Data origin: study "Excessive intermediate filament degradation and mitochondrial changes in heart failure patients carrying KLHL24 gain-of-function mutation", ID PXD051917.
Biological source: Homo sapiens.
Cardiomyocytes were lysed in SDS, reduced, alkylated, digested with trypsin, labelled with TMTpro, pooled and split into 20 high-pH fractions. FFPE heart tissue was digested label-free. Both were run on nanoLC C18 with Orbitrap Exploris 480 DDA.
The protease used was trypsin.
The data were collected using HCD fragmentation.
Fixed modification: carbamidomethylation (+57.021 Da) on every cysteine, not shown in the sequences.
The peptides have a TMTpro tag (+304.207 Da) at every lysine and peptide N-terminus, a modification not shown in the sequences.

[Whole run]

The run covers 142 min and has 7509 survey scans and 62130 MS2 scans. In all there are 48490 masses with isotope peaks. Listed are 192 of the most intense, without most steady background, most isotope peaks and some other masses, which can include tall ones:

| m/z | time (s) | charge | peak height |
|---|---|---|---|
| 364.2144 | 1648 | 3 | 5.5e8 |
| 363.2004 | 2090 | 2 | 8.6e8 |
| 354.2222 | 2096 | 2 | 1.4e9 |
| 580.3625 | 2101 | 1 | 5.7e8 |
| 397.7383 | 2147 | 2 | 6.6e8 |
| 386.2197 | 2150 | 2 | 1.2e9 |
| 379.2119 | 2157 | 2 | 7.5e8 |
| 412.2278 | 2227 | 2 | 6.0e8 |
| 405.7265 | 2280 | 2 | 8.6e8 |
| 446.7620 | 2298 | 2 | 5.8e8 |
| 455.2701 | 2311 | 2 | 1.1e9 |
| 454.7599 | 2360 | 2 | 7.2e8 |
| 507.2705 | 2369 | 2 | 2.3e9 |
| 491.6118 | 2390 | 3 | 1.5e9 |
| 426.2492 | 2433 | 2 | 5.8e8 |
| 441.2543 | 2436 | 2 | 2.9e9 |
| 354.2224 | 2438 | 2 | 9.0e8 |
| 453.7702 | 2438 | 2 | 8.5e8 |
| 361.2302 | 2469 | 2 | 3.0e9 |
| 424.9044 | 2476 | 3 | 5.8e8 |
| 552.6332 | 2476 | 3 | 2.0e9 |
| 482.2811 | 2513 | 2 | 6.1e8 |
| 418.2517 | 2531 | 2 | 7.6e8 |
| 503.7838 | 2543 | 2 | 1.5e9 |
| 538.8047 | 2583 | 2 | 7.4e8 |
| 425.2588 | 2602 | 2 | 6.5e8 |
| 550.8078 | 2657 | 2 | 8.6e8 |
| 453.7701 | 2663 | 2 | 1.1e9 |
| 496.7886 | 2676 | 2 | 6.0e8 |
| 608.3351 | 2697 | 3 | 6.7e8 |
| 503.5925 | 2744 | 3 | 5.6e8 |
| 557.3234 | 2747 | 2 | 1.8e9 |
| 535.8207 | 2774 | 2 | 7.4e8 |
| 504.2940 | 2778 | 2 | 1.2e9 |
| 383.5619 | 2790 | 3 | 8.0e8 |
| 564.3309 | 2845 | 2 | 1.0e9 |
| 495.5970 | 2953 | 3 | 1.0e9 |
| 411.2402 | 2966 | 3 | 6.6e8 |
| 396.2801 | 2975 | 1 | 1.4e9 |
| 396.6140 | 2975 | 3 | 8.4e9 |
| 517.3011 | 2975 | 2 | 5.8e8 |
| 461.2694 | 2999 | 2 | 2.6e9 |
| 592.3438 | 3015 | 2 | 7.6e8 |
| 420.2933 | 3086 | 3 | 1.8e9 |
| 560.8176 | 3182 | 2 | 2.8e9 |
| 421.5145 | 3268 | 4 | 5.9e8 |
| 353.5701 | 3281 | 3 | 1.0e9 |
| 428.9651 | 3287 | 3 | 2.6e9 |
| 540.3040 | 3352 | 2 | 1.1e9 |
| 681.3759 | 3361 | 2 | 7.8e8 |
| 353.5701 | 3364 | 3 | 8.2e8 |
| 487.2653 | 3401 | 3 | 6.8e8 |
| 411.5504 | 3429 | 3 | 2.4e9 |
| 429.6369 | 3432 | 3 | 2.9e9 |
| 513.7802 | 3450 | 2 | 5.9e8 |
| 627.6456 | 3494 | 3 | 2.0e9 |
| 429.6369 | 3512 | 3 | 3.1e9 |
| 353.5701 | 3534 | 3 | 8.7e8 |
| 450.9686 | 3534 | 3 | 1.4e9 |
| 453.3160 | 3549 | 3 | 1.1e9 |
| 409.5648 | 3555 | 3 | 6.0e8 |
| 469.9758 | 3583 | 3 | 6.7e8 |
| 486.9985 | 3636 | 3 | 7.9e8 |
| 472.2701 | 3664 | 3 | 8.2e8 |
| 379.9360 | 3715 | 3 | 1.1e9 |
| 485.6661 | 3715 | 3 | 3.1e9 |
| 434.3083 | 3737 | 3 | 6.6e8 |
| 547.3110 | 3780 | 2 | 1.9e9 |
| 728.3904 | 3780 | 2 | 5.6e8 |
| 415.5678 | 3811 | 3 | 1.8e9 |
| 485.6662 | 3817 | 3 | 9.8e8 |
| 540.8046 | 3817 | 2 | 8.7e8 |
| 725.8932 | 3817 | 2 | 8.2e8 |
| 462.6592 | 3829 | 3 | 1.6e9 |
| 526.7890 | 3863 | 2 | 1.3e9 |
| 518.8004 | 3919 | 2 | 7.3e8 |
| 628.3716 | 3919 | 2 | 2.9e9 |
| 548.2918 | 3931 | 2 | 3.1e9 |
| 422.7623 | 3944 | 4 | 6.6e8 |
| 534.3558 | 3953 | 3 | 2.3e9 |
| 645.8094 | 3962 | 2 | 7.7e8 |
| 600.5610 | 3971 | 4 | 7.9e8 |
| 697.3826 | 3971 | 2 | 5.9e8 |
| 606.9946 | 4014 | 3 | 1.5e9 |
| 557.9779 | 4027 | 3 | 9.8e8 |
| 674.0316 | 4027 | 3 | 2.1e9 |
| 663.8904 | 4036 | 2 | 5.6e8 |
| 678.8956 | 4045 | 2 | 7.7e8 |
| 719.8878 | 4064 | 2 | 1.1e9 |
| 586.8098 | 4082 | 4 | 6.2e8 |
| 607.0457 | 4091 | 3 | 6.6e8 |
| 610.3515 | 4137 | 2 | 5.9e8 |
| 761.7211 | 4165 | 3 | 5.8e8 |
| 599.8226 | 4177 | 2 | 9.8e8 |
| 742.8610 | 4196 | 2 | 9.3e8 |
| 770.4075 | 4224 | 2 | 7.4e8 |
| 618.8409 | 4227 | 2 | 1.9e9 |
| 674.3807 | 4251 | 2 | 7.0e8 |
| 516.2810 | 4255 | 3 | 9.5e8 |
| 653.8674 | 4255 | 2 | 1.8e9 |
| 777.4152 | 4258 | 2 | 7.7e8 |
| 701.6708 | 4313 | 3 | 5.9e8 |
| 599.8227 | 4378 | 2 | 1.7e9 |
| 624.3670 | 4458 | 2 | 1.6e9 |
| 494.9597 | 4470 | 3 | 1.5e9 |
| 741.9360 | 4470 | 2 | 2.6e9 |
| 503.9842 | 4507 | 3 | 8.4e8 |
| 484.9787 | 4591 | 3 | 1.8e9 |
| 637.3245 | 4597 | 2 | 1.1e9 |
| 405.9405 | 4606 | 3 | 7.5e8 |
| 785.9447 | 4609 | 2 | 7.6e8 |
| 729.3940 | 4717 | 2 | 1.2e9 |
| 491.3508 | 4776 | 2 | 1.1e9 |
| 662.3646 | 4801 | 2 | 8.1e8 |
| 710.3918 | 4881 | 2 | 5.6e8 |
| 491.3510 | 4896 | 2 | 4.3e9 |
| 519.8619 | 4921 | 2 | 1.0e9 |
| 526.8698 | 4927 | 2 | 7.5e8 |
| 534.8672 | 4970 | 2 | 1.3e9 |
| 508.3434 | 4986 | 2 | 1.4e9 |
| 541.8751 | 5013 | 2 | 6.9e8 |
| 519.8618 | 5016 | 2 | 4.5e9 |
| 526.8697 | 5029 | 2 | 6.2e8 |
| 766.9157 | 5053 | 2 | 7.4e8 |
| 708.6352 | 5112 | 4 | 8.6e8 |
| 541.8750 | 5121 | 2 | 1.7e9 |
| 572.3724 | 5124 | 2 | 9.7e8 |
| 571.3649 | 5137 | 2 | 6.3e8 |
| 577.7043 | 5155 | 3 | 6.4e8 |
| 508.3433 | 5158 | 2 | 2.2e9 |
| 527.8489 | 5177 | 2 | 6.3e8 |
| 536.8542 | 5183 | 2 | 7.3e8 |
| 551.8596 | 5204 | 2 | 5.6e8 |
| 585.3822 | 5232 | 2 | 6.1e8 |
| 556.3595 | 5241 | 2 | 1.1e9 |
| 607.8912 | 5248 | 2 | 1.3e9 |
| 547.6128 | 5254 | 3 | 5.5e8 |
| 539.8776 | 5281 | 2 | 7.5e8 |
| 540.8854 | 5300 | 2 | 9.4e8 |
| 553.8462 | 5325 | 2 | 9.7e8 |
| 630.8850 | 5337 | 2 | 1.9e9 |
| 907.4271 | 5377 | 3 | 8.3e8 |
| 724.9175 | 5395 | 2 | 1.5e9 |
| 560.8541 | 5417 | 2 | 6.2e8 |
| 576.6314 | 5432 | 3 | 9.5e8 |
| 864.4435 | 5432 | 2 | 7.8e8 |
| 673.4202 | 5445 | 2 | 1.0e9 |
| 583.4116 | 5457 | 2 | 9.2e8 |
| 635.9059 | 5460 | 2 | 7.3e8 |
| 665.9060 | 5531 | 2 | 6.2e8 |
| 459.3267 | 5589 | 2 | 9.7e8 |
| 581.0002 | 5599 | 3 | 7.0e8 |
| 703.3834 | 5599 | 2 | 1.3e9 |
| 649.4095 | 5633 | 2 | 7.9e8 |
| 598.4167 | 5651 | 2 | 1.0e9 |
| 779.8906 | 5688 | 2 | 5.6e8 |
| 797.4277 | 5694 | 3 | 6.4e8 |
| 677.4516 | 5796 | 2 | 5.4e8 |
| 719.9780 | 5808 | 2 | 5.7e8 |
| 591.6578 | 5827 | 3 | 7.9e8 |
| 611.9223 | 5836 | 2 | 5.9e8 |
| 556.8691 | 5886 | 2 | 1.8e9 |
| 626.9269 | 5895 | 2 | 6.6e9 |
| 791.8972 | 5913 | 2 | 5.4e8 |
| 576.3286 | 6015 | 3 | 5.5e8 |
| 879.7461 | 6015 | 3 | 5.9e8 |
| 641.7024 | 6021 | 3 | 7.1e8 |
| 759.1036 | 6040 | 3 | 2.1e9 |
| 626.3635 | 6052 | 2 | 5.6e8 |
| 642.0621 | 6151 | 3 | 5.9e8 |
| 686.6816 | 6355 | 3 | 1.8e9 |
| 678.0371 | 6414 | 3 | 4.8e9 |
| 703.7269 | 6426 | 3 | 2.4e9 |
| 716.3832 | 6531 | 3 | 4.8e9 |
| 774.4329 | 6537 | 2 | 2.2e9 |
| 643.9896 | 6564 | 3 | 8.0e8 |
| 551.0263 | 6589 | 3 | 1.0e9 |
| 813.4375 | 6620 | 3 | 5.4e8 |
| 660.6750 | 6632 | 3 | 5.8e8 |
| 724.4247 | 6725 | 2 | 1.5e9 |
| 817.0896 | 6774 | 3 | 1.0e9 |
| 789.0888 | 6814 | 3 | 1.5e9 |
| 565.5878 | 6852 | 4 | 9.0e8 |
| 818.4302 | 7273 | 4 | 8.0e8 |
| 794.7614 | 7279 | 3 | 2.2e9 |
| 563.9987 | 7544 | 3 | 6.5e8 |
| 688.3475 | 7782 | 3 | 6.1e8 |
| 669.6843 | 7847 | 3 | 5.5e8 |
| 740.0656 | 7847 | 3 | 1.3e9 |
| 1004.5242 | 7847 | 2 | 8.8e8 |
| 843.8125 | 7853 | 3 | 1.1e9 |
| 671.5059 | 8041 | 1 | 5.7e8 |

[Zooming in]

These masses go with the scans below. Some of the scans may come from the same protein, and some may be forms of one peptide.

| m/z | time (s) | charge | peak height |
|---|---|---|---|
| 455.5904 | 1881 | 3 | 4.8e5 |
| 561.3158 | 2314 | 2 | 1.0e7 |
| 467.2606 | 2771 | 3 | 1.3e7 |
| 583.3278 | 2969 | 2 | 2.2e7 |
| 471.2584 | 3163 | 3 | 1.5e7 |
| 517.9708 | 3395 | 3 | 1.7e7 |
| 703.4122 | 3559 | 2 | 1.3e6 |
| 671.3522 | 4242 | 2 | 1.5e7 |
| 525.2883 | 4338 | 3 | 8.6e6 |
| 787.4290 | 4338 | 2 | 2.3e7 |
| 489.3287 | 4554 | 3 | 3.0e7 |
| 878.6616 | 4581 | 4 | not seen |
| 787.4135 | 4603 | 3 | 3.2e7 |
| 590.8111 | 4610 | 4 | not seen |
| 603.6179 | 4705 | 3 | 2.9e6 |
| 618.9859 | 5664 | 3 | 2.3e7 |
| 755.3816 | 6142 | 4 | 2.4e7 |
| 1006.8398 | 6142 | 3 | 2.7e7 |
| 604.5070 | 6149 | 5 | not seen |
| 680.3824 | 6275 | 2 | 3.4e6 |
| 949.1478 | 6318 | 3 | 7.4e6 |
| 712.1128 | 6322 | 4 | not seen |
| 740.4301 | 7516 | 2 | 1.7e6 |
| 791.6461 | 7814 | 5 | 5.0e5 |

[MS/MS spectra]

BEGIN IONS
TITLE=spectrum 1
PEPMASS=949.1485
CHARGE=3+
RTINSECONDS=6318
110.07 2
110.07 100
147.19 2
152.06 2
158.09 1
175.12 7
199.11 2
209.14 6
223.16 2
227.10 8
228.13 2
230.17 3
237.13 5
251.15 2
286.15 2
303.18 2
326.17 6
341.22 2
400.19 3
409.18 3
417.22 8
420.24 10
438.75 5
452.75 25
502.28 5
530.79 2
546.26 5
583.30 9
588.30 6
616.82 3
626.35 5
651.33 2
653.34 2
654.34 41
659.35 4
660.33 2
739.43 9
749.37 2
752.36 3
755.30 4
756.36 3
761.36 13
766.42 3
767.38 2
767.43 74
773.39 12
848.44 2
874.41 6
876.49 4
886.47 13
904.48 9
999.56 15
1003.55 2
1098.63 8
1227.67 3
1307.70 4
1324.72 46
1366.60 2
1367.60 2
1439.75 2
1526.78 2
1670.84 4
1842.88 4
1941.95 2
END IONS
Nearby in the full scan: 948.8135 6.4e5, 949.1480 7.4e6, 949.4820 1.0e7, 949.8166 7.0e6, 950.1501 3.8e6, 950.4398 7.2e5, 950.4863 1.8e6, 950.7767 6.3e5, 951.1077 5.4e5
Fragment ions: 175.12 = y1, 303.18 = y2, 417.22 = y3, 546.26 = y4, 659.35 = y5, 773.39 = y6, 886.47 = y7, 999.56 = y8, 1098.63 = y9, 1227.67 = y10, 1324.72 = y11, 1439.75 = y12, 1526.78 = y13, 1670.84 = y15, 1842.88 = y17, 1941.95 = y18, 420.24 = b1, 583.30 = b2, 654.34 = b3, 767.43 = b4, 904.48 = b5, 452.75 = b5²⁺, 1003.55 = b6, 502.28 = b6²⁺, 530.79 = b7²⁺, 588.30 = b8²⁺, 616.82 = b9²⁺, 660.33 = b10²⁺, 761.36 = b12²⁺, 874.41 = b14²⁺, 158.09 = y1-NH3, 286.15 = y2-NH3, 400.19 = y3-NH3, 756.36 = y6-NH3, 1307.70 = y11-NH3, 651.33 = b10-H2O²⁺, 752.36 = b12-H2O²⁺, 626.35 = a3, 739.43 = a4, 876.49 = a5, 199.11 = internal PE-CO, 209.14 = internal HV-CO, 223.16 = internal LH-CO, 227.10 = internal PE, 228.13 = internal LN, 237.13 = internal HV, 251.15 = internal LH, 326.17 = internal PEV, 341.22 = internal LLN, 409.18 = internal HVGD, 110.07 = imm(H)
Peptide call: DYALHVGDGSSDPEVLLNIENQR
Confidence: confident
Alternatives: nothing close
Protein: Supervillin (SVIL, O95425)

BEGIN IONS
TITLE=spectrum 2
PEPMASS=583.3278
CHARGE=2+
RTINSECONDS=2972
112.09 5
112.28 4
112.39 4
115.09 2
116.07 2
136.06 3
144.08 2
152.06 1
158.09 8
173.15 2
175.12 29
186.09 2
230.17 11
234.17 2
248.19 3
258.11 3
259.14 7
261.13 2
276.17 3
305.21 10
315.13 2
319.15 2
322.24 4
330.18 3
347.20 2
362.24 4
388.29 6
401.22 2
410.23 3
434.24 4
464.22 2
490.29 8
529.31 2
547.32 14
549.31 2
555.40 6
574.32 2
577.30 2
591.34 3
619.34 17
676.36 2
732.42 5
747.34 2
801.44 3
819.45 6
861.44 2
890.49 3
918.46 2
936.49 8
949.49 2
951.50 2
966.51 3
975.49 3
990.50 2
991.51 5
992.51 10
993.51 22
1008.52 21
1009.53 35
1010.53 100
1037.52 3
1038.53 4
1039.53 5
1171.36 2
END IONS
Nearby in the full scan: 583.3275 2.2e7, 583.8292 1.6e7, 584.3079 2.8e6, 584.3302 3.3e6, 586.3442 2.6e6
Fragment ions: 175.12 = y1, 276.17 = y2, 347.20 = y3, 434.24 = y4, 547.32 = y5, 676.36 = y6, 362.24 = b1, 490.29 = b2, 619.34 = b3, 732.42 = b4, 819.45 = b5, 890.49 = b6, 158.09 = y1-NH3, 259.14 = y2-NH3, 330.18 = y3-NH3, 529.31 = y5-H2O, 801.44 = b5-H2O, 591.34 = a3, 574.32 = p-H2O²⁺, 112.09 = imm(R-NH3), 305.21 = tag ion
Peptide call: GQELSATR
Confidence: confident
Alternatives: nothing close
Protein: Supervillin (SVIL, O95425)

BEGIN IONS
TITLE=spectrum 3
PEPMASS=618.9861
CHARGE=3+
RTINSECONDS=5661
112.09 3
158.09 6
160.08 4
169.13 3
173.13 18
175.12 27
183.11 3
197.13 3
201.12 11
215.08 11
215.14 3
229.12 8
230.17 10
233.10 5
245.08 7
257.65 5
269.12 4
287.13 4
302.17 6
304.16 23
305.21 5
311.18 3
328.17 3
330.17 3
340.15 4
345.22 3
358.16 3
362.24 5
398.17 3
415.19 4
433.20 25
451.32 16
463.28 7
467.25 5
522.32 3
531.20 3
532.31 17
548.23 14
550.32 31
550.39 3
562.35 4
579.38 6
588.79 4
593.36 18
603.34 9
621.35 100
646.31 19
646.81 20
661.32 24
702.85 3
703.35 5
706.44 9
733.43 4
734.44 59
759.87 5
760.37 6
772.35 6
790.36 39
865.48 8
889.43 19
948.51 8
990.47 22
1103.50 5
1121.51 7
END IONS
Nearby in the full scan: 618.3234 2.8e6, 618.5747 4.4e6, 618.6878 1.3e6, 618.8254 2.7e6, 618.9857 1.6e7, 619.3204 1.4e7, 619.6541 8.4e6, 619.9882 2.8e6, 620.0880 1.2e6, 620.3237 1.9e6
Fragment ions: 175.12 = y1, 304.16 = y2, 433.20 = y3, 548.23 = y4, 661.32 = y5, 790.36 = y6, 889.43 = y7, 990.47 = y8, 1121.51 = y9, 362.24 = b1, 463.28 = b2, 550.32 = b3, 621.35 = b4, 734.44 = b5, 865.48 = b6, 158.09 = y1-NH3, 287.13 = y2-NH3, 415.19 = y3-H2O, 531.20 = y4-NH3, 772.35 = y6-H2O, 1103.50 = y9-H2O, 532.31 = b3-H2O, 603.34 = b4-H2O, 948.51 = b7-H2O, 522.32 = a3, 593.36 = a4, 706.44 = a5, 173.13 = internal TV-CO, 183.11 = internal TV-H2O, 201.12 = internal TV, 215.08 = internal MT-H2O, 229.12 = internal VE, 233.10 = internal MT, 245.08 = internal DE, 330.17 = internal TVE, 340.15 = internal ELD-H2O, 358.16 = internal ELD, 112.09 = imm(R-NH3), 305.21 = tag ion
Peptide call: GTSALMTVELDEER
Confidence: confident
Alternatives: nothing close
Protein: Supervillin (SVIL, O95425)

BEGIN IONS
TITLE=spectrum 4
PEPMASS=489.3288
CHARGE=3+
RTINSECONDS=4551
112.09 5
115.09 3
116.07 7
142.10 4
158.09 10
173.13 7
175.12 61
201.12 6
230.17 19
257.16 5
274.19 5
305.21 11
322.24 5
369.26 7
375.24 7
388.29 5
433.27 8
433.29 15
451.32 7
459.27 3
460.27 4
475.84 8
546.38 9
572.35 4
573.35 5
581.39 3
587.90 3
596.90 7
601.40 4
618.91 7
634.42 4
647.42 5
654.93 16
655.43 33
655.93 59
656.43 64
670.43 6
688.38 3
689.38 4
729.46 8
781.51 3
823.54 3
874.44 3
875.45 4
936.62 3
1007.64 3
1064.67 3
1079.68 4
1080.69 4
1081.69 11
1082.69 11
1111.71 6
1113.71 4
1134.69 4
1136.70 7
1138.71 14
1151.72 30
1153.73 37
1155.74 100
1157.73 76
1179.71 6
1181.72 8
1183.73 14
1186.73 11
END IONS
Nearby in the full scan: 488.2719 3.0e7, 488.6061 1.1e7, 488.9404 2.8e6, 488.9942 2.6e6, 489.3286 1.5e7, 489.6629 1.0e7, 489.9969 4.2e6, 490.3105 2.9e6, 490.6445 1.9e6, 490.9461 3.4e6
Fragment ions: 175.12 = y1, 274.19 = y2, 375.24 = y3, 601.40 = y5, 729.46 = y6, 369.26 = b1²⁺, 433.29 = b2²⁺, 546.38 = b4²⁺, 596.90 = b5²⁺, 158.09 = y1-NH3, 257.16 = y2-NH3, 587.90 = b5-H2O²⁺, 112.09 = imm(R-NH3), 305.21 = tag ion
Peptide call: KQLITVR
Confidence: confident
Alternatives: nothing close
Protein: Supervillin (SVIL, O95425)

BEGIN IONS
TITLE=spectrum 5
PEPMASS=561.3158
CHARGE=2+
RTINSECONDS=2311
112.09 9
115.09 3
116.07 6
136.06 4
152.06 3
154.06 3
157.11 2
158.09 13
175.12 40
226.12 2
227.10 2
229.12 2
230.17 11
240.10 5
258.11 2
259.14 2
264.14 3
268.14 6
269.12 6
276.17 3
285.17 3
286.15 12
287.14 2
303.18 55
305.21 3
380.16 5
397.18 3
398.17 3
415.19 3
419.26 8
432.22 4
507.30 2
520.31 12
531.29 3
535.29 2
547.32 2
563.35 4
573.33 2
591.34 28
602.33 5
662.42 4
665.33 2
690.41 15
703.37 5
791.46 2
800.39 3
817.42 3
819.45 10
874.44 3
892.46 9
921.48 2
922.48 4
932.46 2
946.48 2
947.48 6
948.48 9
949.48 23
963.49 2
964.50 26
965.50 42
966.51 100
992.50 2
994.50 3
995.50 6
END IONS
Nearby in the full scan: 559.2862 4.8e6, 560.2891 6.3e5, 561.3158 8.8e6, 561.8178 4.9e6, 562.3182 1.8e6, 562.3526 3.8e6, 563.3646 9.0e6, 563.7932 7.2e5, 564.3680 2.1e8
Fragment ions: 175.12 = y1, 303.18 = y2, 432.22 = y3, 531.29 = y4, 602.33 = y5, 703.37 = y6, 419.26 = b1, 520.31 = b2, 591.34 = b3, 690.41 = b4, 819.45 = b5, 157.11 = y1-H2O, 158.09 = y1-NH3, 285.17 = y2-H2O, 286.15 = y2-NH3, 415.19 = y3-NH3, 573.33 = b3-H2O, 563.35 = a3, 662.42 = a4, 791.46 = a5, 112.09 = imm(R-NH3), 305.21 = tag ion
Peptide call: NTAVEQR
Confidence: confident
Alternatives: nothing close
Protein: Supervillin (SVIL, O95425)

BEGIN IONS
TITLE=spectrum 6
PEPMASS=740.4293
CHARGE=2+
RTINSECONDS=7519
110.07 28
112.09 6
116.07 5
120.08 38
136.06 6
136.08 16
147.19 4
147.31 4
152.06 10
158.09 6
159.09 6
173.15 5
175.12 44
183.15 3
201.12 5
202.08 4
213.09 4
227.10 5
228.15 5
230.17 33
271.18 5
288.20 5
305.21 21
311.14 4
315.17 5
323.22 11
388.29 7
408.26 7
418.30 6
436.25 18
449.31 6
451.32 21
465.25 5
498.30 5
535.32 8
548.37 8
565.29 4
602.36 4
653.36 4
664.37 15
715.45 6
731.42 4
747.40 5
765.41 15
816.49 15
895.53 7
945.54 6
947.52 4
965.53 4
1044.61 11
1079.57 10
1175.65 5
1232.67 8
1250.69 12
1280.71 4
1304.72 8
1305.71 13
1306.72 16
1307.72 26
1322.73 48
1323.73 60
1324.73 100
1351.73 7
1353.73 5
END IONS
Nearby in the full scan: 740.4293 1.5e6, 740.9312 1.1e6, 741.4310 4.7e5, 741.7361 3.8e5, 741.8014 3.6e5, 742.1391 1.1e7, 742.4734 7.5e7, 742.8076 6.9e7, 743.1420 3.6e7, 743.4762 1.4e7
Fragment ions: 175.12 = y1, 288.20 = y2, 602.36 = y5, 715.45 = y6, 816.49 = y7, 945.54 = y8, 1044.61 = y9, 436.25 = b1, 535.32 = b2, 664.37 = b3, 765.41 = b4, 965.53 = b6, 1079.57 = b7, 158.09 = y1-NH3, 271.18 = y2-NH3, 498.30 = y4-NH3, 747.40 = b4-H2O, 947.52 = b6-H2O, 408.26 = a1, 731.42 = p-H2O²⁺, 315.17 = internal LSN, 112.09 = imm(R-NH3), 305.21 = tag ion
Peptide call: MVETLSNLLR
Confidence: confident
Alternatives: nothing close
Protein: DNA ligase 1 (LIG1, P18858)

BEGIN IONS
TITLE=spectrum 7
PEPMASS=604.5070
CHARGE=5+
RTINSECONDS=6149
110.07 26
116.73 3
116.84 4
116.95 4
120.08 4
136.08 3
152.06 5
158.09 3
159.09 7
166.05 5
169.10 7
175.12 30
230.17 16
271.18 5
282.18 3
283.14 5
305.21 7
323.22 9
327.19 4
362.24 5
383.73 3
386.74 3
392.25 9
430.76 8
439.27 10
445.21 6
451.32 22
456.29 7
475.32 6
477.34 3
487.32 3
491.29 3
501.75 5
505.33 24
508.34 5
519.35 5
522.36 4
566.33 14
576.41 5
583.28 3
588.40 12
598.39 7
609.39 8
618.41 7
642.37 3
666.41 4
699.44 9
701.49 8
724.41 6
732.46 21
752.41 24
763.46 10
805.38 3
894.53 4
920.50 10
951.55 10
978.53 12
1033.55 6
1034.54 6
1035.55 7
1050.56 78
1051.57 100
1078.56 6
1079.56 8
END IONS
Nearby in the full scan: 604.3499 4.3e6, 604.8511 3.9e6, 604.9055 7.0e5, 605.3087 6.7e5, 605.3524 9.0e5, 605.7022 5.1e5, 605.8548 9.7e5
Fragment ions: 451.32 = y1, 522.36 = y2, 609.39 = y3, 445.21 = b5²⁺, 501.75 = b6²⁺, 583.28 = b7²⁺, 805.38 = b11²⁺, 505.33 = y2-NH3, 110.07 = imm(H), 136.08 = imm(Y), 305.21 = tag ion
Peptide call: TEGCHIYLSEDALDCEIVSAK
Confidence: probable
Alternatives: nothing close
Protein: Adenylyl cyclase-associated protein 2 (CAP2, P40123)
Further peaks fit a co-eluting peptide: GGFWPALR [z=2] - 175.12 = y1, 456.29 = y4, 566.33 = b3, 642.37 = y5, 752.41 = b4, 920.50 = b6

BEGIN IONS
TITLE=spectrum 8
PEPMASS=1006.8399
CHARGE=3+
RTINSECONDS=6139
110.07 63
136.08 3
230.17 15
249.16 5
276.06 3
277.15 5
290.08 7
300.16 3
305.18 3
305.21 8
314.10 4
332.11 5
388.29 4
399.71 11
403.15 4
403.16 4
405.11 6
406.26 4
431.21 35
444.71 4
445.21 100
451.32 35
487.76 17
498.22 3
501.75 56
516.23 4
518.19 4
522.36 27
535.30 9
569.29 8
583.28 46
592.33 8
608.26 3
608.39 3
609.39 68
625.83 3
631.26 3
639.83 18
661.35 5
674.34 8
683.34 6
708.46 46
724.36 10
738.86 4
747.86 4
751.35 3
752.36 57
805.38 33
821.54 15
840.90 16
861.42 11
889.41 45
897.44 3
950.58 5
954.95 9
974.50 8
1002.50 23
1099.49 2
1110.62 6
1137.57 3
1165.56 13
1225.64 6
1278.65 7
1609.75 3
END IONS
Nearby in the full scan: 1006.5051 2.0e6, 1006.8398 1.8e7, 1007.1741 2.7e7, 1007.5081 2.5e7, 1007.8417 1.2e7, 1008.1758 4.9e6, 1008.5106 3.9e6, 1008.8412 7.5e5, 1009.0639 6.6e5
The same neutral mass as scan 7, in a different charge state and at about the same time. The peaks in common include scan 7's b5²⁺, b6²⁺, b7²⁺, b11²⁺, y1, y2 and y3.
Fragment ions: 451.32 = y1, 522.36 = y2, 609.39 = y3, 708.46 = y4, 821.54 = y5, 950.58 = y6, 1110.62 = y7, 1225.64 = y8, 406.26 = b1, 535.30 = b2, 592.33 = b3, 752.36 = b4, 889.41 = b5, 445.21 = b5²⁺, 1002.50 = b6, 501.75 = b6²⁺, 1165.56 = b7, 583.28 = b7²⁺, 1278.65 = b8, 639.83 = b8²⁺, 683.34 = b9²⁺, 747.86 = b10²⁺, 1609.75 = b11, 805.38 = b11²⁺, 840.90 = b12²⁺, 897.44 = b13²⁺, 954.95 = b14²⁺, 1099.49 = b16²⁺, 661.35 = y9-NH3²⁺, 674.34 = b9-H2O²⁺, 738.86 = b10-H2O²⁺, 724.36 = a4, 861.42 = a5, 974.50 = a6, 1137.57 = a7, 249.16 = internal IY-CO, 276.06 = internal DC, 277.15 = internal IY, 290.08 = internal CE, 300.16 = internal DAL, 314.10 = internal SED-H2O, 332.11 = internal SED, 403.15 = internal SEDA, 403.16 = internal CEI, 405.11 = internal DCE, 518.19 = internal LDCE, 110.07 = imm(H), 136.08 = imm(Y), 305.21 = tag ion
Peptide call: TEGCHIYLSEDALDCEIVSAK
Confidence: confident
Alternatives: nothing close
Protein: Adenylyl cyclase-associated protein 2 (CAP2, P40123)

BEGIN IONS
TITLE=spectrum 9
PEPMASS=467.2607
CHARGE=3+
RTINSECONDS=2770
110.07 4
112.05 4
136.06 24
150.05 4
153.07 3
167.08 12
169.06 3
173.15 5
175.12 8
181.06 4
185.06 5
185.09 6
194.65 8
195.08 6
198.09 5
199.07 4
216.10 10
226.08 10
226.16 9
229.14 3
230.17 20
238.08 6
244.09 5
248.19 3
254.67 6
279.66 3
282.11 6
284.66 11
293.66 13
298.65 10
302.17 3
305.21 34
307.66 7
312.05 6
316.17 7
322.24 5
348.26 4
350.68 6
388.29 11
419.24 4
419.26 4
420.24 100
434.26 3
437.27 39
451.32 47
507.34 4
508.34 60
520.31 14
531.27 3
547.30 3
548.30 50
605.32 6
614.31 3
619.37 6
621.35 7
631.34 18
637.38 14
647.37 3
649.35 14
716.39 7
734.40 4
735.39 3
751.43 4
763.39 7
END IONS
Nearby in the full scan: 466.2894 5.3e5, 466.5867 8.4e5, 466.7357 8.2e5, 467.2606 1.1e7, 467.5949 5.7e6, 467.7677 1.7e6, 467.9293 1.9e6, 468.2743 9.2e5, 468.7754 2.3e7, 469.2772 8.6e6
Fragment ions: 451.32 = y1, 226.16 = y1²⁺, 508.34 = y2, 254.67 = y2²⁺, 637.38 = y3, 751.43 = y4, 420.24 = b1, 548.30 = b2, 649.35 = b3, 763.39 = b4, 619.37 = y3-H2O, 734.40 = y4-NH3, 531.27 = b2-NH3, 631.34 = b3-H2O, 520.31 = a2, 621.35 = a3, 735.39 = a4, 198.09 = internal TN-H2O, 216.10 = internal TN, 226.08 = internal NE-H2O, 244.09 = internal NE, 305.21 = tag ion
Peptide call: DQTNEGK
Confidence: confident
Alternatives: nothing close
Protein: Supervillin (SVIL, O95425)

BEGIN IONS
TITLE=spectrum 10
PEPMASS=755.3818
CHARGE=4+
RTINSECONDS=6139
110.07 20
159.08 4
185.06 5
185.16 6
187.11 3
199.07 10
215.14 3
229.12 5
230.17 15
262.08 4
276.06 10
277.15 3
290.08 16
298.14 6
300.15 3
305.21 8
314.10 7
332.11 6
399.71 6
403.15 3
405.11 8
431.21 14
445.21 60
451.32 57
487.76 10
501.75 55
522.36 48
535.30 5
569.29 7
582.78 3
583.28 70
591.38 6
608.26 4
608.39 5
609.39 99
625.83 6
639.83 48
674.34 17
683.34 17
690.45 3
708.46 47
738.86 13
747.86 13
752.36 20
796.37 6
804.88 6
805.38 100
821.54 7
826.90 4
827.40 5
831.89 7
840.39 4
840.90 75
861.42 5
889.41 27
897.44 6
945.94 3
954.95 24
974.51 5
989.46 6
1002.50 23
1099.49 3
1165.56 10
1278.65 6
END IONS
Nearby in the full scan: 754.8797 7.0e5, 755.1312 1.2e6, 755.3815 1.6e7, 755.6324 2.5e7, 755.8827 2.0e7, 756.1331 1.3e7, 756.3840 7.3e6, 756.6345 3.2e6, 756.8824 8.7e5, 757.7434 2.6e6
The same neutral mass as scan 8, at another charge and at about the same time. The peaks in common include scan 8's b13²⁺, b14²⁺, b16²⁺, y1, y2, y3, y4 and y5.
Fragment ions: 451.32 = y1, 522.36 = y2, 609.39 = y3, 708.46 = y4, 821.54 = y5, 535.30 = b2, 752.36 = b4, 889.41 = b5, 445.21 = b5²⁺, 1002.50 = b6, 501.75 = b6²⁺, 1165.56 = b7, 583.28 = b7²⁺, 1278.65 = b8, 639.83 = b8²⁺, 683.34 = b9²⁺, 747.86 = b10²⁺, 805.38 = b11²⁺, 840.90 = b12²⁺, 897.44 = b13²⁺, 954.95 = b14²⁺, 1099.49 = b16²⁺, 591.38 = y3-H2O, 690.45 = y4-H2O, 674.34 = b9-H2O²⁺, 738.86 = b10-H2O²⁺, 796.37 = b11-H2O²⁺, 831.89 = b12-H2O²⁺, 945.94 = b14-H2O²⁺, 861.42 = a5, 974.51 = a6, 159.08 = internal SA, 187.11 = internal VS, 229.12 = internal LD, 262.08 = internal CE-CO, 276.06 = internal DC, 277.15 = internal IY, 290.08 = internal CE, 300.15 = internal DAL, 314.10 = internal SED-H2O, 332.11 = internal SED, 403.15 = internal SEDA, 405.11 = internal DCE, 110.07 = imm(H), 305.21 = tag ion
Peptide call: TEGCHIYLSEDALDCEIVSAK
Confidence: confident
Alternatives: nothing close
Protein: Adenylyl cyclase-associated protein 2 (CAP2, P40123)

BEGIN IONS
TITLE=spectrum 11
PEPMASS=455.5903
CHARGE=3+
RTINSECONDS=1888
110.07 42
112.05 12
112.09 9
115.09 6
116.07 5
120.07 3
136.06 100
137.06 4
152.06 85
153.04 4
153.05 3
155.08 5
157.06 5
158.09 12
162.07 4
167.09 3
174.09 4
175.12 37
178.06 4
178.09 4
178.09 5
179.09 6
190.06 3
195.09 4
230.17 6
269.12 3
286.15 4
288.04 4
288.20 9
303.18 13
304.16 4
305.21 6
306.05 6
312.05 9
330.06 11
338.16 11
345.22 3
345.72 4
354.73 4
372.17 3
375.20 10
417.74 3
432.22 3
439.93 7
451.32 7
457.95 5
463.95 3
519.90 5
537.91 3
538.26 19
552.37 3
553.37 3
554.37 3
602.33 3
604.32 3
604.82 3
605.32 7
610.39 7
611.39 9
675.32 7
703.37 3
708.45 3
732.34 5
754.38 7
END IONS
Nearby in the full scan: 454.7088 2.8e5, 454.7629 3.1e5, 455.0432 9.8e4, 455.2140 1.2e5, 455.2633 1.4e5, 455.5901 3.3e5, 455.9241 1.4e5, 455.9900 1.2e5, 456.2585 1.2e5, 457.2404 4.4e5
Against scan 5, this peptide measures about 243.13 Da heavier. Recurring here: scan 5's y1, y2, y3, y5 and y6.
Fragment ions: 175.12 = y1, 303.18 = y2, 432.22 = y3, 602.33 = y5, 703.37 = y6, 417.74 = b5²⁺, 158.09 = y1-NH3, 286.15 = y2-NH3, 112.09 = imm(R-NH3), 305.21 = tag ion
Peptide call: SRNTAVEQR
Confidence: probable
Alternatives: nothing close
Protein: Supervillin (SVIL, O95425)

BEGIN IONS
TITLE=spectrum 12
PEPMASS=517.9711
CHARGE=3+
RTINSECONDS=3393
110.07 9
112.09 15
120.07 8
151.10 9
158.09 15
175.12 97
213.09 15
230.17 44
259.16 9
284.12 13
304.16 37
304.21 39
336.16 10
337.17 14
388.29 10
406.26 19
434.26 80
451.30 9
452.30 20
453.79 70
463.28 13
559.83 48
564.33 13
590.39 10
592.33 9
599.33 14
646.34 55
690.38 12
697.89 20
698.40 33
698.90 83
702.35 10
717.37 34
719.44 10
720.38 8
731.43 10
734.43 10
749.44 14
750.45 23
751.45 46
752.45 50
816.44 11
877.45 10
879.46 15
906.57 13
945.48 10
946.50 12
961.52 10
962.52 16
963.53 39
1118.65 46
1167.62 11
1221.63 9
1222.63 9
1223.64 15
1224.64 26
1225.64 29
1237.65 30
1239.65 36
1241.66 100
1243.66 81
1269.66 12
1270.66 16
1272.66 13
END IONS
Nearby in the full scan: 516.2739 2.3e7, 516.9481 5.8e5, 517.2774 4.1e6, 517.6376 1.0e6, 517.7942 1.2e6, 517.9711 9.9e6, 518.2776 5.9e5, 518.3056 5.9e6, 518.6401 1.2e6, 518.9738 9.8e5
Fragment ions: 175.12 = y1, 304.21 = y2²⁺, 906.57 = y5, 453.79 = y5²⁺, 1118.65 = y7, 559.83 = y7²⁺, 434.26 = b1, 646.34 = b3, 717.37 = b4, 816.44 = b5, 945.48 = b6, 158.09 = y1-NH3, 590.39 = y2-NH3, 719.44 = y3-NH3, 406.26 = a1, 284.12 = internal PDA, 112.09 = imm(R-NH3)
Peptide call: EPDAVEKR
Confidence: confident
Alternatives: nothing close
Protein: Supervillin (SVIL, O95425)

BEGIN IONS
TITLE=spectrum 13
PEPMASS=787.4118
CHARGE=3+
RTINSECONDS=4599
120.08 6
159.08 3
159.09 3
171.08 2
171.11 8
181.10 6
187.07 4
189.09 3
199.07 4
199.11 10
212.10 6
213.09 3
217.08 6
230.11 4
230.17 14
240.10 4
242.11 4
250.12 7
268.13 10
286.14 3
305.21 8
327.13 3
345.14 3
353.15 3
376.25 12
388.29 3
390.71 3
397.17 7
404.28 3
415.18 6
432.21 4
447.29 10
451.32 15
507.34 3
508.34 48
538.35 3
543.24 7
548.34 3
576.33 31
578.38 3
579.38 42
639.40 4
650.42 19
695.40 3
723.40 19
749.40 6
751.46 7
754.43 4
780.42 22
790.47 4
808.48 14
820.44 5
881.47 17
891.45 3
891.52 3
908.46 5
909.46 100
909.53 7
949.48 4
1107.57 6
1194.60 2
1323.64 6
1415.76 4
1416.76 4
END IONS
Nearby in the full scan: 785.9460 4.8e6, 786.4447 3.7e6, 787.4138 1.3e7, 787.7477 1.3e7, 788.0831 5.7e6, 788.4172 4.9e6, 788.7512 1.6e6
Fragment ions: 451.32 = y1, 508.34 = y2, 579.38 = y3, 650.42 = y4, 751.46 = y5, 808.48 = y6, 909.53 = y7, 376.25 = b1, 447.29 = b2, 576.33 = b3, 723.40 = b4, 780.42 = b5, 909.46 = b6, 1107.57 = b8, 1194.60 = b9, 1323.64 = b10, 790.47 = y6-H2O, 891.52 = y7-H2O, 891.45 = b6-H2O, 548.34 = a3, 695.40 = a4, 881.47 = a6, 159.08 = internal TG, 171.08 = internal TS-H2O, 171.11 = internal PT-CO, 181.10 = internal PT-H2O, 187.07 = internal GE, 189.09 = internal TS, 199.07 = internal SE-H2O, 199.11 = internal PT, 212.10 = internal QT-H2O, 217.08 = internal SE, 230.11 = internal QT, 268.13 = internal PTS-H2O, 286.14 = internal PTS, 327.13 = internal SEQ-H2O, 345.14 = internal SEQ, 415.18 = internal EPTS, 543.24 = internal PTSEQ, 120.08 = imm(F), 305.21 = tag ion
Peptide call: AAEFGEPTSEQTGTAAGK
Confidence: confident
Alternatives: nothing close
Protein: Supervillin (SVIL, O95425)

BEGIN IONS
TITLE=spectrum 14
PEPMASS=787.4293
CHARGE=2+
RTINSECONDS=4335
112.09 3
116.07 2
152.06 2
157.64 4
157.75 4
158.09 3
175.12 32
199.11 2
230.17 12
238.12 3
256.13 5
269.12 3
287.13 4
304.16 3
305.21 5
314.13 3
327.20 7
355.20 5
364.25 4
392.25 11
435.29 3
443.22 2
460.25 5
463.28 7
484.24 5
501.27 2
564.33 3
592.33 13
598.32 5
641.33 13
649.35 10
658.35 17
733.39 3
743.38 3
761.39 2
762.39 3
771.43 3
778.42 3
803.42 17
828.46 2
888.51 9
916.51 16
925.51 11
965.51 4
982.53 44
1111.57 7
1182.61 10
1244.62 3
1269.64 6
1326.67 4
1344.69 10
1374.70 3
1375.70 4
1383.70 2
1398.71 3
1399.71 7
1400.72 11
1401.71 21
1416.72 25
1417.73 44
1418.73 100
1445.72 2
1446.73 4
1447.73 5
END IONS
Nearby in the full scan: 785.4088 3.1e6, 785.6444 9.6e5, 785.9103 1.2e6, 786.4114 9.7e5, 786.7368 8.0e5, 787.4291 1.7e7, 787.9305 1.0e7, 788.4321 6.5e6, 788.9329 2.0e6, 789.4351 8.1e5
Fragment ions: 175.12 = y1, 304.16 = y2, 460.25 = y4, 658.35 = y6, 771.43 = y7, 828.46 = y8, 925.51 = y9, 982.53 = y10, 1111.57 = y11, 1182.61 = y12, 392.25 = b1, 463.28 = b2, 592.33 = b3, 649.35 = b4, 803.42 = b6, 916.51 = b7, 158.09 = y1-NH3, 287.13 = y2-NH3, 443.22 = y4-NH3, 641.33 = y6-NH3, 965.51 = y10-NH3, 364.25 = a1, 435.29 = a2, 564.33 = a3, 888.51 = a7, 778.42 = p-H2O²⁺, 199.11 = internal PT, 238.12 = internal PTG-H2O, 256.13 = internal PTG, 355.20 = internal PTGV, 484.24 = internal PTGVE, 112.09 = imm(R-NH3), 305.21 = tag ion
Peptide call: SAEGPGLPTGVER
Confidence: confident
Alternatives: nothing close
Protein: Supervillin (SVIL, O95425)

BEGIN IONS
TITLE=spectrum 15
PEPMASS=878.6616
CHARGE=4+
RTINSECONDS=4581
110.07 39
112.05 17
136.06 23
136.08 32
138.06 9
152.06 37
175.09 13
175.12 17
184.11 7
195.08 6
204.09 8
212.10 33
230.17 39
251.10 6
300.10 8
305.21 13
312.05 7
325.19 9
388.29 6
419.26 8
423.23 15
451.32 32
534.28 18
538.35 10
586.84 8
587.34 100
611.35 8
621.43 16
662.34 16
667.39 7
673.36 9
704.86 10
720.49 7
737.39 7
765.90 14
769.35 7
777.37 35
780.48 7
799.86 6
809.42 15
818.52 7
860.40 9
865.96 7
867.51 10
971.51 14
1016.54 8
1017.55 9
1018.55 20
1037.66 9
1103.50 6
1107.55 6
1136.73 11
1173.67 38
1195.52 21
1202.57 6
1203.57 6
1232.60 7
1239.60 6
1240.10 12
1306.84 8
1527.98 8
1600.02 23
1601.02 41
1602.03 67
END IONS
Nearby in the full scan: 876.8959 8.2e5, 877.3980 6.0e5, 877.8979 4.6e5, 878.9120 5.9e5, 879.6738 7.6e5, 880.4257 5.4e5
Fragment ions: 451.32 = y1, 538.35 = y2, 667.39 = y3, 780.48 = y4, 867.51 = y5, 1103.50 = b7, 1202.57 = b8, 799.86 = b12²⁺, 110.07 = imm(H), 136.08 = imm(Y), 305.21 = tag ion, 1203.57 = b8+i
Peptide call: YCTETSGVHGDSPYGSGTMDTHSLESK
Confidence: probable
Alternatives: nothing close
Protein: Supervillin (SVIL, O95425)

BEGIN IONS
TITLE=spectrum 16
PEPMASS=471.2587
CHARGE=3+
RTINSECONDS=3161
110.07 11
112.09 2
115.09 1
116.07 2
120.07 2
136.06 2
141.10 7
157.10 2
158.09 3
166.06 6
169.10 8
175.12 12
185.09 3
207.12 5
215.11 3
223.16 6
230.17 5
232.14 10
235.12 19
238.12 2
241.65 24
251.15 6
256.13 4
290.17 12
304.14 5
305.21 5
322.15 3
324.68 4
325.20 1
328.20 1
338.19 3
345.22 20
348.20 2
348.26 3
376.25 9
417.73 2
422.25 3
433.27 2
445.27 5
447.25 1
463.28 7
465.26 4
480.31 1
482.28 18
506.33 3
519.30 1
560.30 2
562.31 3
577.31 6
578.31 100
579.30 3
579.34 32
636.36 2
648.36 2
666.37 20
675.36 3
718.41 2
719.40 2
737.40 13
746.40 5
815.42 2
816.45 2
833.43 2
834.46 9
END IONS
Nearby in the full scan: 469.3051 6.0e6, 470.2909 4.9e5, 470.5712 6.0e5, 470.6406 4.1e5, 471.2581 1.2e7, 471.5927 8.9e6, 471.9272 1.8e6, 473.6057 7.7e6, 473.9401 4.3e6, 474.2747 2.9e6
Fragment ions: 175.12 = y1, 232.14 = y2, 345.22 = y3, 482.28 = y4, 241.65 = y4²⁺, 579.34 = y5, 290.17 = y5²⁺, 666.37 = y6, 737.40 = y7, 834.46 = y8, 417.73 = y8²⁺, 376.25 = b1, 463.28 = b2, 578.31 = b3, 675.36 = b4, 746.40 = b5, 833.43 = b6, 158.09 = y1-NH3, 215.11 = y2-NH3, 328.20 = y3-NH3, 562.31 = y5-NH3, 648.36 = y6-H2O, 324.68 = y6-H2O²⁺, 719.40 = y7-H2O, 816.45 = y8-H2O, 445.27 = b2-H2O, 560.30 = b3-H2O, 815.42 = b6-H2O, 348.26 = a1, 718.41 = a5, 465.26 = p-H2O³⁺, 141.10 = internal PA-CO, 157.10 = internal SP-CO, 169.10 = internal PA, 185.09 = internal SP, 207.12 = internal PH-CO, 223.16 = internal HI-CO, 235.12 = internal PH, 238.12 = internal PAS-H2O, 251.15 = internal HI, 256.13 = internal PAS, 304.14 = internal SPH-H2O, 322.15 = internal SPH, 348.20 = internal PHI, 110.07 = imm(H), 112.09 = imm(R-NH3), 305.21 = tag ion
Peptide call: ASDPASPHIGR
Confidence: confident
Alternatives: nothing close
Protein: Supervillin (SVIL, O95425)

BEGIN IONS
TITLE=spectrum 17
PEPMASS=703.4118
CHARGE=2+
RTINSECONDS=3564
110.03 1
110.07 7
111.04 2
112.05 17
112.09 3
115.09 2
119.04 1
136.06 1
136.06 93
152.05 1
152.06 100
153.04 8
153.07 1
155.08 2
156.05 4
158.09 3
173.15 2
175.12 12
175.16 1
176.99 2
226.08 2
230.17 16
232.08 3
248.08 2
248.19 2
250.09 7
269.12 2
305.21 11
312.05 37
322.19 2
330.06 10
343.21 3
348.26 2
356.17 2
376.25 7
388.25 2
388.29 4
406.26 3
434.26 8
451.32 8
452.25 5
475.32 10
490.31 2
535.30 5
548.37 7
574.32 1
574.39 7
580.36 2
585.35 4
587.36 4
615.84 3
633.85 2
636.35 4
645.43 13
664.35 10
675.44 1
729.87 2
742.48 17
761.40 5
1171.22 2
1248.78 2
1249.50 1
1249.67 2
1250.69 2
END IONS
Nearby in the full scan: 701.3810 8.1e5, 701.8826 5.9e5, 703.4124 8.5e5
Fragment ions: 451.32 = y1, 548.37 = y2, 645.43 = y3, 742.48 = y4, 434.26 = b1, 535.30 = b2, 664.35 = b3, 761.40 = b4, 406.26 = a1, 636.35 = a3, 305.21 = tag ion
Peptide call: ETEPPPK
Confidence: confident
Alternatives: nothing close
Protein: DNA ligase 1 (LIG1, P18858)

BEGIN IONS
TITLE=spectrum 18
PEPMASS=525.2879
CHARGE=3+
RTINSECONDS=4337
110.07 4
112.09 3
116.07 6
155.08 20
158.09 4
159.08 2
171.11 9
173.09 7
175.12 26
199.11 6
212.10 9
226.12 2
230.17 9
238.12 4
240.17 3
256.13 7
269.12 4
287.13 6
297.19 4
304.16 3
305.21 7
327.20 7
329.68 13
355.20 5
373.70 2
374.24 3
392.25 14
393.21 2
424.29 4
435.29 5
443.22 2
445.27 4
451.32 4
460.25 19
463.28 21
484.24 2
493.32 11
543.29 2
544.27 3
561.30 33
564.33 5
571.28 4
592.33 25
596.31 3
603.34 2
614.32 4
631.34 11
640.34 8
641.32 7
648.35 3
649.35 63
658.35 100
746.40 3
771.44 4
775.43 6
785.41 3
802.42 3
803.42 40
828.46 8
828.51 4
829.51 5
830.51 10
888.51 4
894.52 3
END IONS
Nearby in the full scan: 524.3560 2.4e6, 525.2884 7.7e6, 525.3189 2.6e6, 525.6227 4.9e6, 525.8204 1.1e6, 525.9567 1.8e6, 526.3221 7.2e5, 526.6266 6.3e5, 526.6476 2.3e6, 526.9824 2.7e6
The same neutral mass as scan 14, in a different charge state and at about the same time. Recurring here: scan 14's b4, b6, y1, y2, y4, y6, y7 and y8.
Fragment ions: 175.12 = y1, 304.16 = y2, 460.25 = y4, 561.30 = y5, 658.35 = y6, 329.68 = y6²⁺, 771.44 = y7, 828.46 = y8, 392.25 = b1, 463.28 = b2, 592.33 = b3, 649.35 = b4, 746.40 = b5, 803.42 = b6, 158.09 = y1-NH3, 287.13 = y2-NH3, 443.22 = y4-NH3, 543.29 = y5-H2O, 544.27 = y5-NH3, 640.34 = y6-H2O, 641.32 = y6-NH3, 445.27 = b2-H2O, 631.34 = b4-H2O, 785.41 = b6-H2O, 435.29 = a2, 564.33 = a3, 775.43 = a6, 155.08 = internal GP, 159.08 = internal TG, 171.11 = internal GL, 199.11 = internal PT, 212.10 = internal GPG, 238.12 = internal PTG-H2O, 256.13 = internal PTG, 355.20 = internal PTGV, 484.24 = internal PTGVE, 112.09 = imm(R-NH3), 305.21 = tag ion
Peptide call: SAEGPGLPTGVER
Confidence: confident
Alternatives: nothing close
Protein: Supervillin (SVIL, O95425)

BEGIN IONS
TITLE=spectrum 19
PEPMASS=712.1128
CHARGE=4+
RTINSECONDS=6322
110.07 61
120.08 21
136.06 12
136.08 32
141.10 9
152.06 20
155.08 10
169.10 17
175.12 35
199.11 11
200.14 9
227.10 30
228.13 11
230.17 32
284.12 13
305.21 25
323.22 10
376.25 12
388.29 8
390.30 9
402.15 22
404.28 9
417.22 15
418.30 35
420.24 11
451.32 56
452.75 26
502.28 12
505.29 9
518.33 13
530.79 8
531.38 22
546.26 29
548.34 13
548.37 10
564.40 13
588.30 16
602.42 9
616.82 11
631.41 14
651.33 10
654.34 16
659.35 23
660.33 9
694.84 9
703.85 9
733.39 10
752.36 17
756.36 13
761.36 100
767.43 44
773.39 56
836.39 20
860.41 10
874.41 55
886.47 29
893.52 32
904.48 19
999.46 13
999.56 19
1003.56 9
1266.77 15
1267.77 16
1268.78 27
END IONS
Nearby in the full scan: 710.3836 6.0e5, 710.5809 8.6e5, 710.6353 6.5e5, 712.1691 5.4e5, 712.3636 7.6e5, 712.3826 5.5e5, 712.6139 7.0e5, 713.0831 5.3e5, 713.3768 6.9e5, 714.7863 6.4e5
The same neutral mass as scan 1, at another charge and at about the same time. Shared peaks include scan 1's b14²⁺, y1, y3, y4, y5, y6, y7 and y8.
Fragment ions: 175.12 = y1, 417.22 = y3, 546.26 = y4, 659.35 = y5, 773.39 = y6, 886.47 = y7, 999.56 = y8, 420.24 = b1, 654.34 = b3, 767.43 = b4, 904.48 = b5, 452.75 = b5²⁺, 1003.56 = b6, 502.28 = b6²⁺, 530.79 = b7²⁺, 588.30 = b8²⁺, 616.82 = b9²⁺, 660.33 = b10²⁺, 703.85 = b11²⁺, 761.36 = b12²⁺, 874.41 = b14²⁺, 756.36 = y6-NH3, 651.33 = b10-H2O²⁺, 694.84 = b11-H2O²⁺, 752.36 = b12-H2O²⁺, 199.11 = internal PE-CO, 200.14 = internal LN-CO, 227.10 = internal PE, 228.13 = internal LN, 110.07 = imm(H), 136.08 = imm(Y), 305.21 = tag ion
Peptide call: DYALHVGDGSSDPEVLLNIENQR
Confidence: confident
Alternatives: nothing close
Protein: Supervillin (SVIL, O95425)

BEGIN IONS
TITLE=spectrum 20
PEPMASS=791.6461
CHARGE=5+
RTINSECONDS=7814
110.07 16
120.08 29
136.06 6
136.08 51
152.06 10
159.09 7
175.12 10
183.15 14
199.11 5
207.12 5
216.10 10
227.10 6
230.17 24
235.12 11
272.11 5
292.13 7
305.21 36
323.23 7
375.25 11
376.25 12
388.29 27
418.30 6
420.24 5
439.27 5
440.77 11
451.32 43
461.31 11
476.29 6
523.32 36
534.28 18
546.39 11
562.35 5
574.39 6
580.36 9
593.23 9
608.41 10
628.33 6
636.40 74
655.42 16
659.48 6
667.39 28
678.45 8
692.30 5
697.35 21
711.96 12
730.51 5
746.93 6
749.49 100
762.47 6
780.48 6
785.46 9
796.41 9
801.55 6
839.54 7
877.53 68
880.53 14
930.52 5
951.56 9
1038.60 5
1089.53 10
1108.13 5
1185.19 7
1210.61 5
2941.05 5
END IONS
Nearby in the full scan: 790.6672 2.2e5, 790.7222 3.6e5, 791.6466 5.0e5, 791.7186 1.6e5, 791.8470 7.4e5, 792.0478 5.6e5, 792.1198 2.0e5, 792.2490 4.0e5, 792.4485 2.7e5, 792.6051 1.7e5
Fragment ions: 451.32 = y1, 580.36 = y2, 667.39 = y3, 780.48 = y4, 877.53 = y5, 439.27 = y5²⁺, 655.42 = y6²⁺, 711.96 = y7²⁺, 839.54 = y10²⁺, 1185.19 = y16²⁺, 376.25 = b1, 523.32 = b2, 636.40 = b3, 749.49 = b4, 880.53 = b5, 951.56 = b6, 1038.60 = b7, 1089.53 = b16²⁺, 562.35 = y2-H2O, 762.47 = y4-H2O, 608.41 = a3, 207.12 = internal PH-CO, 216.10 = internal SQ, 235.12 = internal PH, 292.13 = internal QY, 546.39 = internal LK, 593.23 = internal PHEND, 659.48 = internal LLK, 692.30 = internal PHENDV, 730.51 = internal ALLK, 110.07 = imm(H), 120.08 = imm(F), 136.08 = imm(Y), 305.21 = tag ion
Peptide call: AFLLMASQYQQPHENDVAALLKPISEK
Confidence: confident
Alternatives: nothing close
Protein: Adenylyl cyclase-associated protein 2 (CAP2, P40123)

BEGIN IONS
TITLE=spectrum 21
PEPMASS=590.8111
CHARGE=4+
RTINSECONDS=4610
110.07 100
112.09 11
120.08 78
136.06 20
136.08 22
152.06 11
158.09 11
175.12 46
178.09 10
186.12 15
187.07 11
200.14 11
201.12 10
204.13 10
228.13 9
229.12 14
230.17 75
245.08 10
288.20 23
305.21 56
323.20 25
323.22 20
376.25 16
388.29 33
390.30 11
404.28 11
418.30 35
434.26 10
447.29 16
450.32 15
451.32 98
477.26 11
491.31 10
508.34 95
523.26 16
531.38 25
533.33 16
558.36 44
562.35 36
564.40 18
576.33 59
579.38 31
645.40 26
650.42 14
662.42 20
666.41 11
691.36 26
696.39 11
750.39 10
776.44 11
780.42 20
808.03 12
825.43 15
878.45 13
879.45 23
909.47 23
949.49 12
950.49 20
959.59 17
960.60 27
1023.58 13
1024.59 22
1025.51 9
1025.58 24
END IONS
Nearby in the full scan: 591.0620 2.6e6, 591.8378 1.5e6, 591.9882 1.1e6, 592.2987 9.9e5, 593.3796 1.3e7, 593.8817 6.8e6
The same neutral mass as scan 13, at another charge and at about the same time. Recurring here: that scan's b2, b3, b5, b6, y1, y2, y3 and y4.
Fragment ions: 451.32 = y1, 508.34 = y2, 579.38 = y3, 650.42 = y4, 376.25 = b1, 447.29 = b2, 576.33 = b3, 780.42 = b5, 909.47 = b6, 491.31 = y2-NH3, 562.35 = y3-NH3, 120.08 = imm(F), 305.21 = tag ion
Peptide call: AAEFGEPTSEQTGTAAGK
Confidence: confident
Alternatives: nothing close
Protein: Supervillin (SVIL, O95425)

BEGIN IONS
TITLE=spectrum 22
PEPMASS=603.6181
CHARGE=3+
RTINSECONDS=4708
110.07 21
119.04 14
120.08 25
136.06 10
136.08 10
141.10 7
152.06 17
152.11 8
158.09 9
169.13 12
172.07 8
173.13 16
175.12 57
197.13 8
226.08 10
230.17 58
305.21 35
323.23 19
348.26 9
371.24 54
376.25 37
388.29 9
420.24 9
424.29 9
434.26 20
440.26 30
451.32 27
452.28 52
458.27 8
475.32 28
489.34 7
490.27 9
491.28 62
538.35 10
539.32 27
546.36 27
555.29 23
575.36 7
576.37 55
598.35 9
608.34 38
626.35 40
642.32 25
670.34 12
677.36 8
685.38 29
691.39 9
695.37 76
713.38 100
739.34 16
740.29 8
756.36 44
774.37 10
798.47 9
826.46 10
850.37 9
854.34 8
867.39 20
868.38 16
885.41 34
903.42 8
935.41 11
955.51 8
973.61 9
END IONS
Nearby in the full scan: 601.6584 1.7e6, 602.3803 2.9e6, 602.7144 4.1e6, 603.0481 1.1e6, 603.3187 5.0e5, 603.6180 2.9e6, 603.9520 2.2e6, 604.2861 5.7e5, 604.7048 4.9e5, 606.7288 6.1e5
Fragment ions: 175.12 = y1, 371.24 = y3, 740.29 = y6, 854.34 = y7, 452.28 = b1, 539.32 = b2, 626.35 = b3, 713.38 = b4, 826.46 = b5, 955.51 = b6, 158.09 = y1-NH3, 440.26 = y4-H3PO4, 555.29 = y5-H3PO4, 642.32 = y6-H3PO4, 756.36 = y7-H3PO4, 885.41 = y8-H3PO4, 608.34 = b3-H2O, 695.37 = b4-H2O, 424.29 = a1, 598.35 = a3, 685.38 = a4, 798.47 = a5, 169.13 = internal PV-CO, 197.13 = internal PV, 120.08 = imm(F), 305.21 = tag ion
Peptide call: FSSSIENSDS[+79.9663]PVR
Confidence: probable
Alternatives: nothing close
Protein: Supervillin (SVIL, O95425)

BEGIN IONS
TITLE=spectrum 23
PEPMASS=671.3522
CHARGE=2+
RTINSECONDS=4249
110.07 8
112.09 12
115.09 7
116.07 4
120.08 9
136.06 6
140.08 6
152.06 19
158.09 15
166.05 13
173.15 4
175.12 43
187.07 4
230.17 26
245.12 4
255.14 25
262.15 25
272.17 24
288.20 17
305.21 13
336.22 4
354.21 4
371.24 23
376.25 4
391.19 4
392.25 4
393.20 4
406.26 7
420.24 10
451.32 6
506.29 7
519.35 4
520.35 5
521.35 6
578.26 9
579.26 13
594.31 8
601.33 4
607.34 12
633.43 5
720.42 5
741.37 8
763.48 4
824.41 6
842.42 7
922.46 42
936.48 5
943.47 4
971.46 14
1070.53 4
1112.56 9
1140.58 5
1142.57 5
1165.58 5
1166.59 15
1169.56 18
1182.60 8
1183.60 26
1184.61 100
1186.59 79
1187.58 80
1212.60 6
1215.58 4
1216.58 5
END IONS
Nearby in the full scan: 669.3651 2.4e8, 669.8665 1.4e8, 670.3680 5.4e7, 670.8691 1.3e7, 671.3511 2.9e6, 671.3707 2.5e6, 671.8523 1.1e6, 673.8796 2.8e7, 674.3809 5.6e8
Fragment ions: 175.12 = y1, 272.17 = y2, 371.24 = y3, 601.33 = y5, 922.46 = y8, 420.24 = b1, 594.31 = b3, 741.37 = b4, 842.42 = b5, 971.46 = b6, 1070.53 = b7, 158.09 = y1-NH3, 255.14 = y2-NH3, 354.21 = y3-NH3, 824.41 = b5-H2O, 392.25 = a1, 943.47 = a6, 112.09 = imm(R-NH3), 120.08 = imm(F), 305.21 = tag ion
Peptide call: DSSFTEVPR
Confidence: confident
Alternatives: nothing close
Protein: Supervillin (SVIL, O95425)

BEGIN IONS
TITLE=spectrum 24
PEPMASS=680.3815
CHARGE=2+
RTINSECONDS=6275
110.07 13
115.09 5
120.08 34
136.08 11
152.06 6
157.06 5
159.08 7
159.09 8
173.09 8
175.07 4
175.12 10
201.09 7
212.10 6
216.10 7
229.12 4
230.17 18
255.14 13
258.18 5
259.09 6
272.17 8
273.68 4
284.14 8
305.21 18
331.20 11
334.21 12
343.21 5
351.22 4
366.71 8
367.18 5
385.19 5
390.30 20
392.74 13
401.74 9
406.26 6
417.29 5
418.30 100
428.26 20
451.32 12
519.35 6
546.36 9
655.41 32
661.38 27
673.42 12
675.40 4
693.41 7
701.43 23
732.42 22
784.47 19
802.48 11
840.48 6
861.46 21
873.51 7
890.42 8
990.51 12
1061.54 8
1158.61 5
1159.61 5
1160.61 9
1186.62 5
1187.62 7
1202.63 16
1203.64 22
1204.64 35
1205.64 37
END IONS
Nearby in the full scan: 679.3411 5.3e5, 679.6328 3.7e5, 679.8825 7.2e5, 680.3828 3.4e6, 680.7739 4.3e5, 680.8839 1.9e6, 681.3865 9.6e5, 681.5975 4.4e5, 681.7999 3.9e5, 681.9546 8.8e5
Fragment ions: 175.12 = y1, 272.17 = y2, 406.26 = b1, 519.35 = b2, 693.41 = b4, 840.48 = b5, 255.14 = y2-NH3, 675.40 = b4-H2O, 120.08 = imm(F), 305.21 = tag ion
Peptide call: TLSSFFTPR
Confidence: probable
Alternatives: nothing close
Protein: DNA ligase 1 (LIG1, P18858)

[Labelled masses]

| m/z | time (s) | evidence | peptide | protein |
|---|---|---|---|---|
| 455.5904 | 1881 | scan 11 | SRNTAVEQR | SVIL |
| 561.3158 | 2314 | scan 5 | NTAVEQR | SVIL |
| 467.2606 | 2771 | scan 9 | DQTNEGK | SVIL |
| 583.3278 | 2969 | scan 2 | GQELSATR | SVIL |
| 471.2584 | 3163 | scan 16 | ASDPASPHIGR | SVIL |
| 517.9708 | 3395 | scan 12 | EPDAVEKR | SVIL |
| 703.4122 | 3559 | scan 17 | ETEPPPK | LIG1 |
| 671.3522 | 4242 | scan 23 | DSSFTEVPR | SVIL |
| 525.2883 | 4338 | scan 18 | SAEGPGLPTGVER | SVIL |
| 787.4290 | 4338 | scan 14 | SAEGPGLPTGVER | SVIL |
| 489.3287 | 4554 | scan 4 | KQLITVR | SVIL |
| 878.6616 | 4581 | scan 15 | YCTETSGVHGDSPYGSGTMDTHSLESK | SVIL |
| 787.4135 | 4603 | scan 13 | AAEFGEPTSEQTGTAAGK | SVIL |
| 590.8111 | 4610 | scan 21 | AAEFGEPTSEQTGTAAGK | SVIL |
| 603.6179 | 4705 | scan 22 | FSSSIENSDS[+79.9663]PVR | SVIL |
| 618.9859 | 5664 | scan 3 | GTSALMTVELDEER | SVIL |
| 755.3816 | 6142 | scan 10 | TEGCHIYLSEDALDCEIVSAK | CAP2 |
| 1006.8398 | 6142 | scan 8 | TEGCHIYLSEDALDCEIVSAK | CAP2 |
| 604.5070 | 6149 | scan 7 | TEGCHIYLSEDALDCEIVSAK | CAP2 |
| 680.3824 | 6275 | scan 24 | TLSSFFTPR | LIG1 |
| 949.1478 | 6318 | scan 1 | DYALHVGDGSSDPEVLLNIENQR | SVIL |
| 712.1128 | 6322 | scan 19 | DYALHVGDGSSDPEVLLNIENQR | SVIL |
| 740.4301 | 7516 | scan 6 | MVETLSNLLR | LIG1 |
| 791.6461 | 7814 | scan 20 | AFLLMASQYQQPHENDVAALLKPISEK | CAP2 |

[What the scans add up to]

- Scans 1, 2, 3, 4, 5, 9, 11, 12, 13, 14, 15, 16, 18, 19, 21, 22 and 23: 14 peptides of Supervillin (SVIL, O95425). These scans cover residues 45-55, 75-101, 142-149, 184-206, 208-215, 236-244, 620-632, 718-726, 794-800, 911-923, 1055-1072, 1188-1194 and 1827-1840 of its 2214 residues.
- Scans 6, 17 and 24: 3 peptides of DNA ligase 1 (LIG1, P18858). These scans cover residues 30-36, 227-235 and 308-317 of its 919 residues.
- Scans 7, 8, 10 and 20: 2 peptides of Adenylyl cyclase-associated protein 2 (CAP2, P40123). These scans cover residues 87-113 and 416-436 of its 477 residues.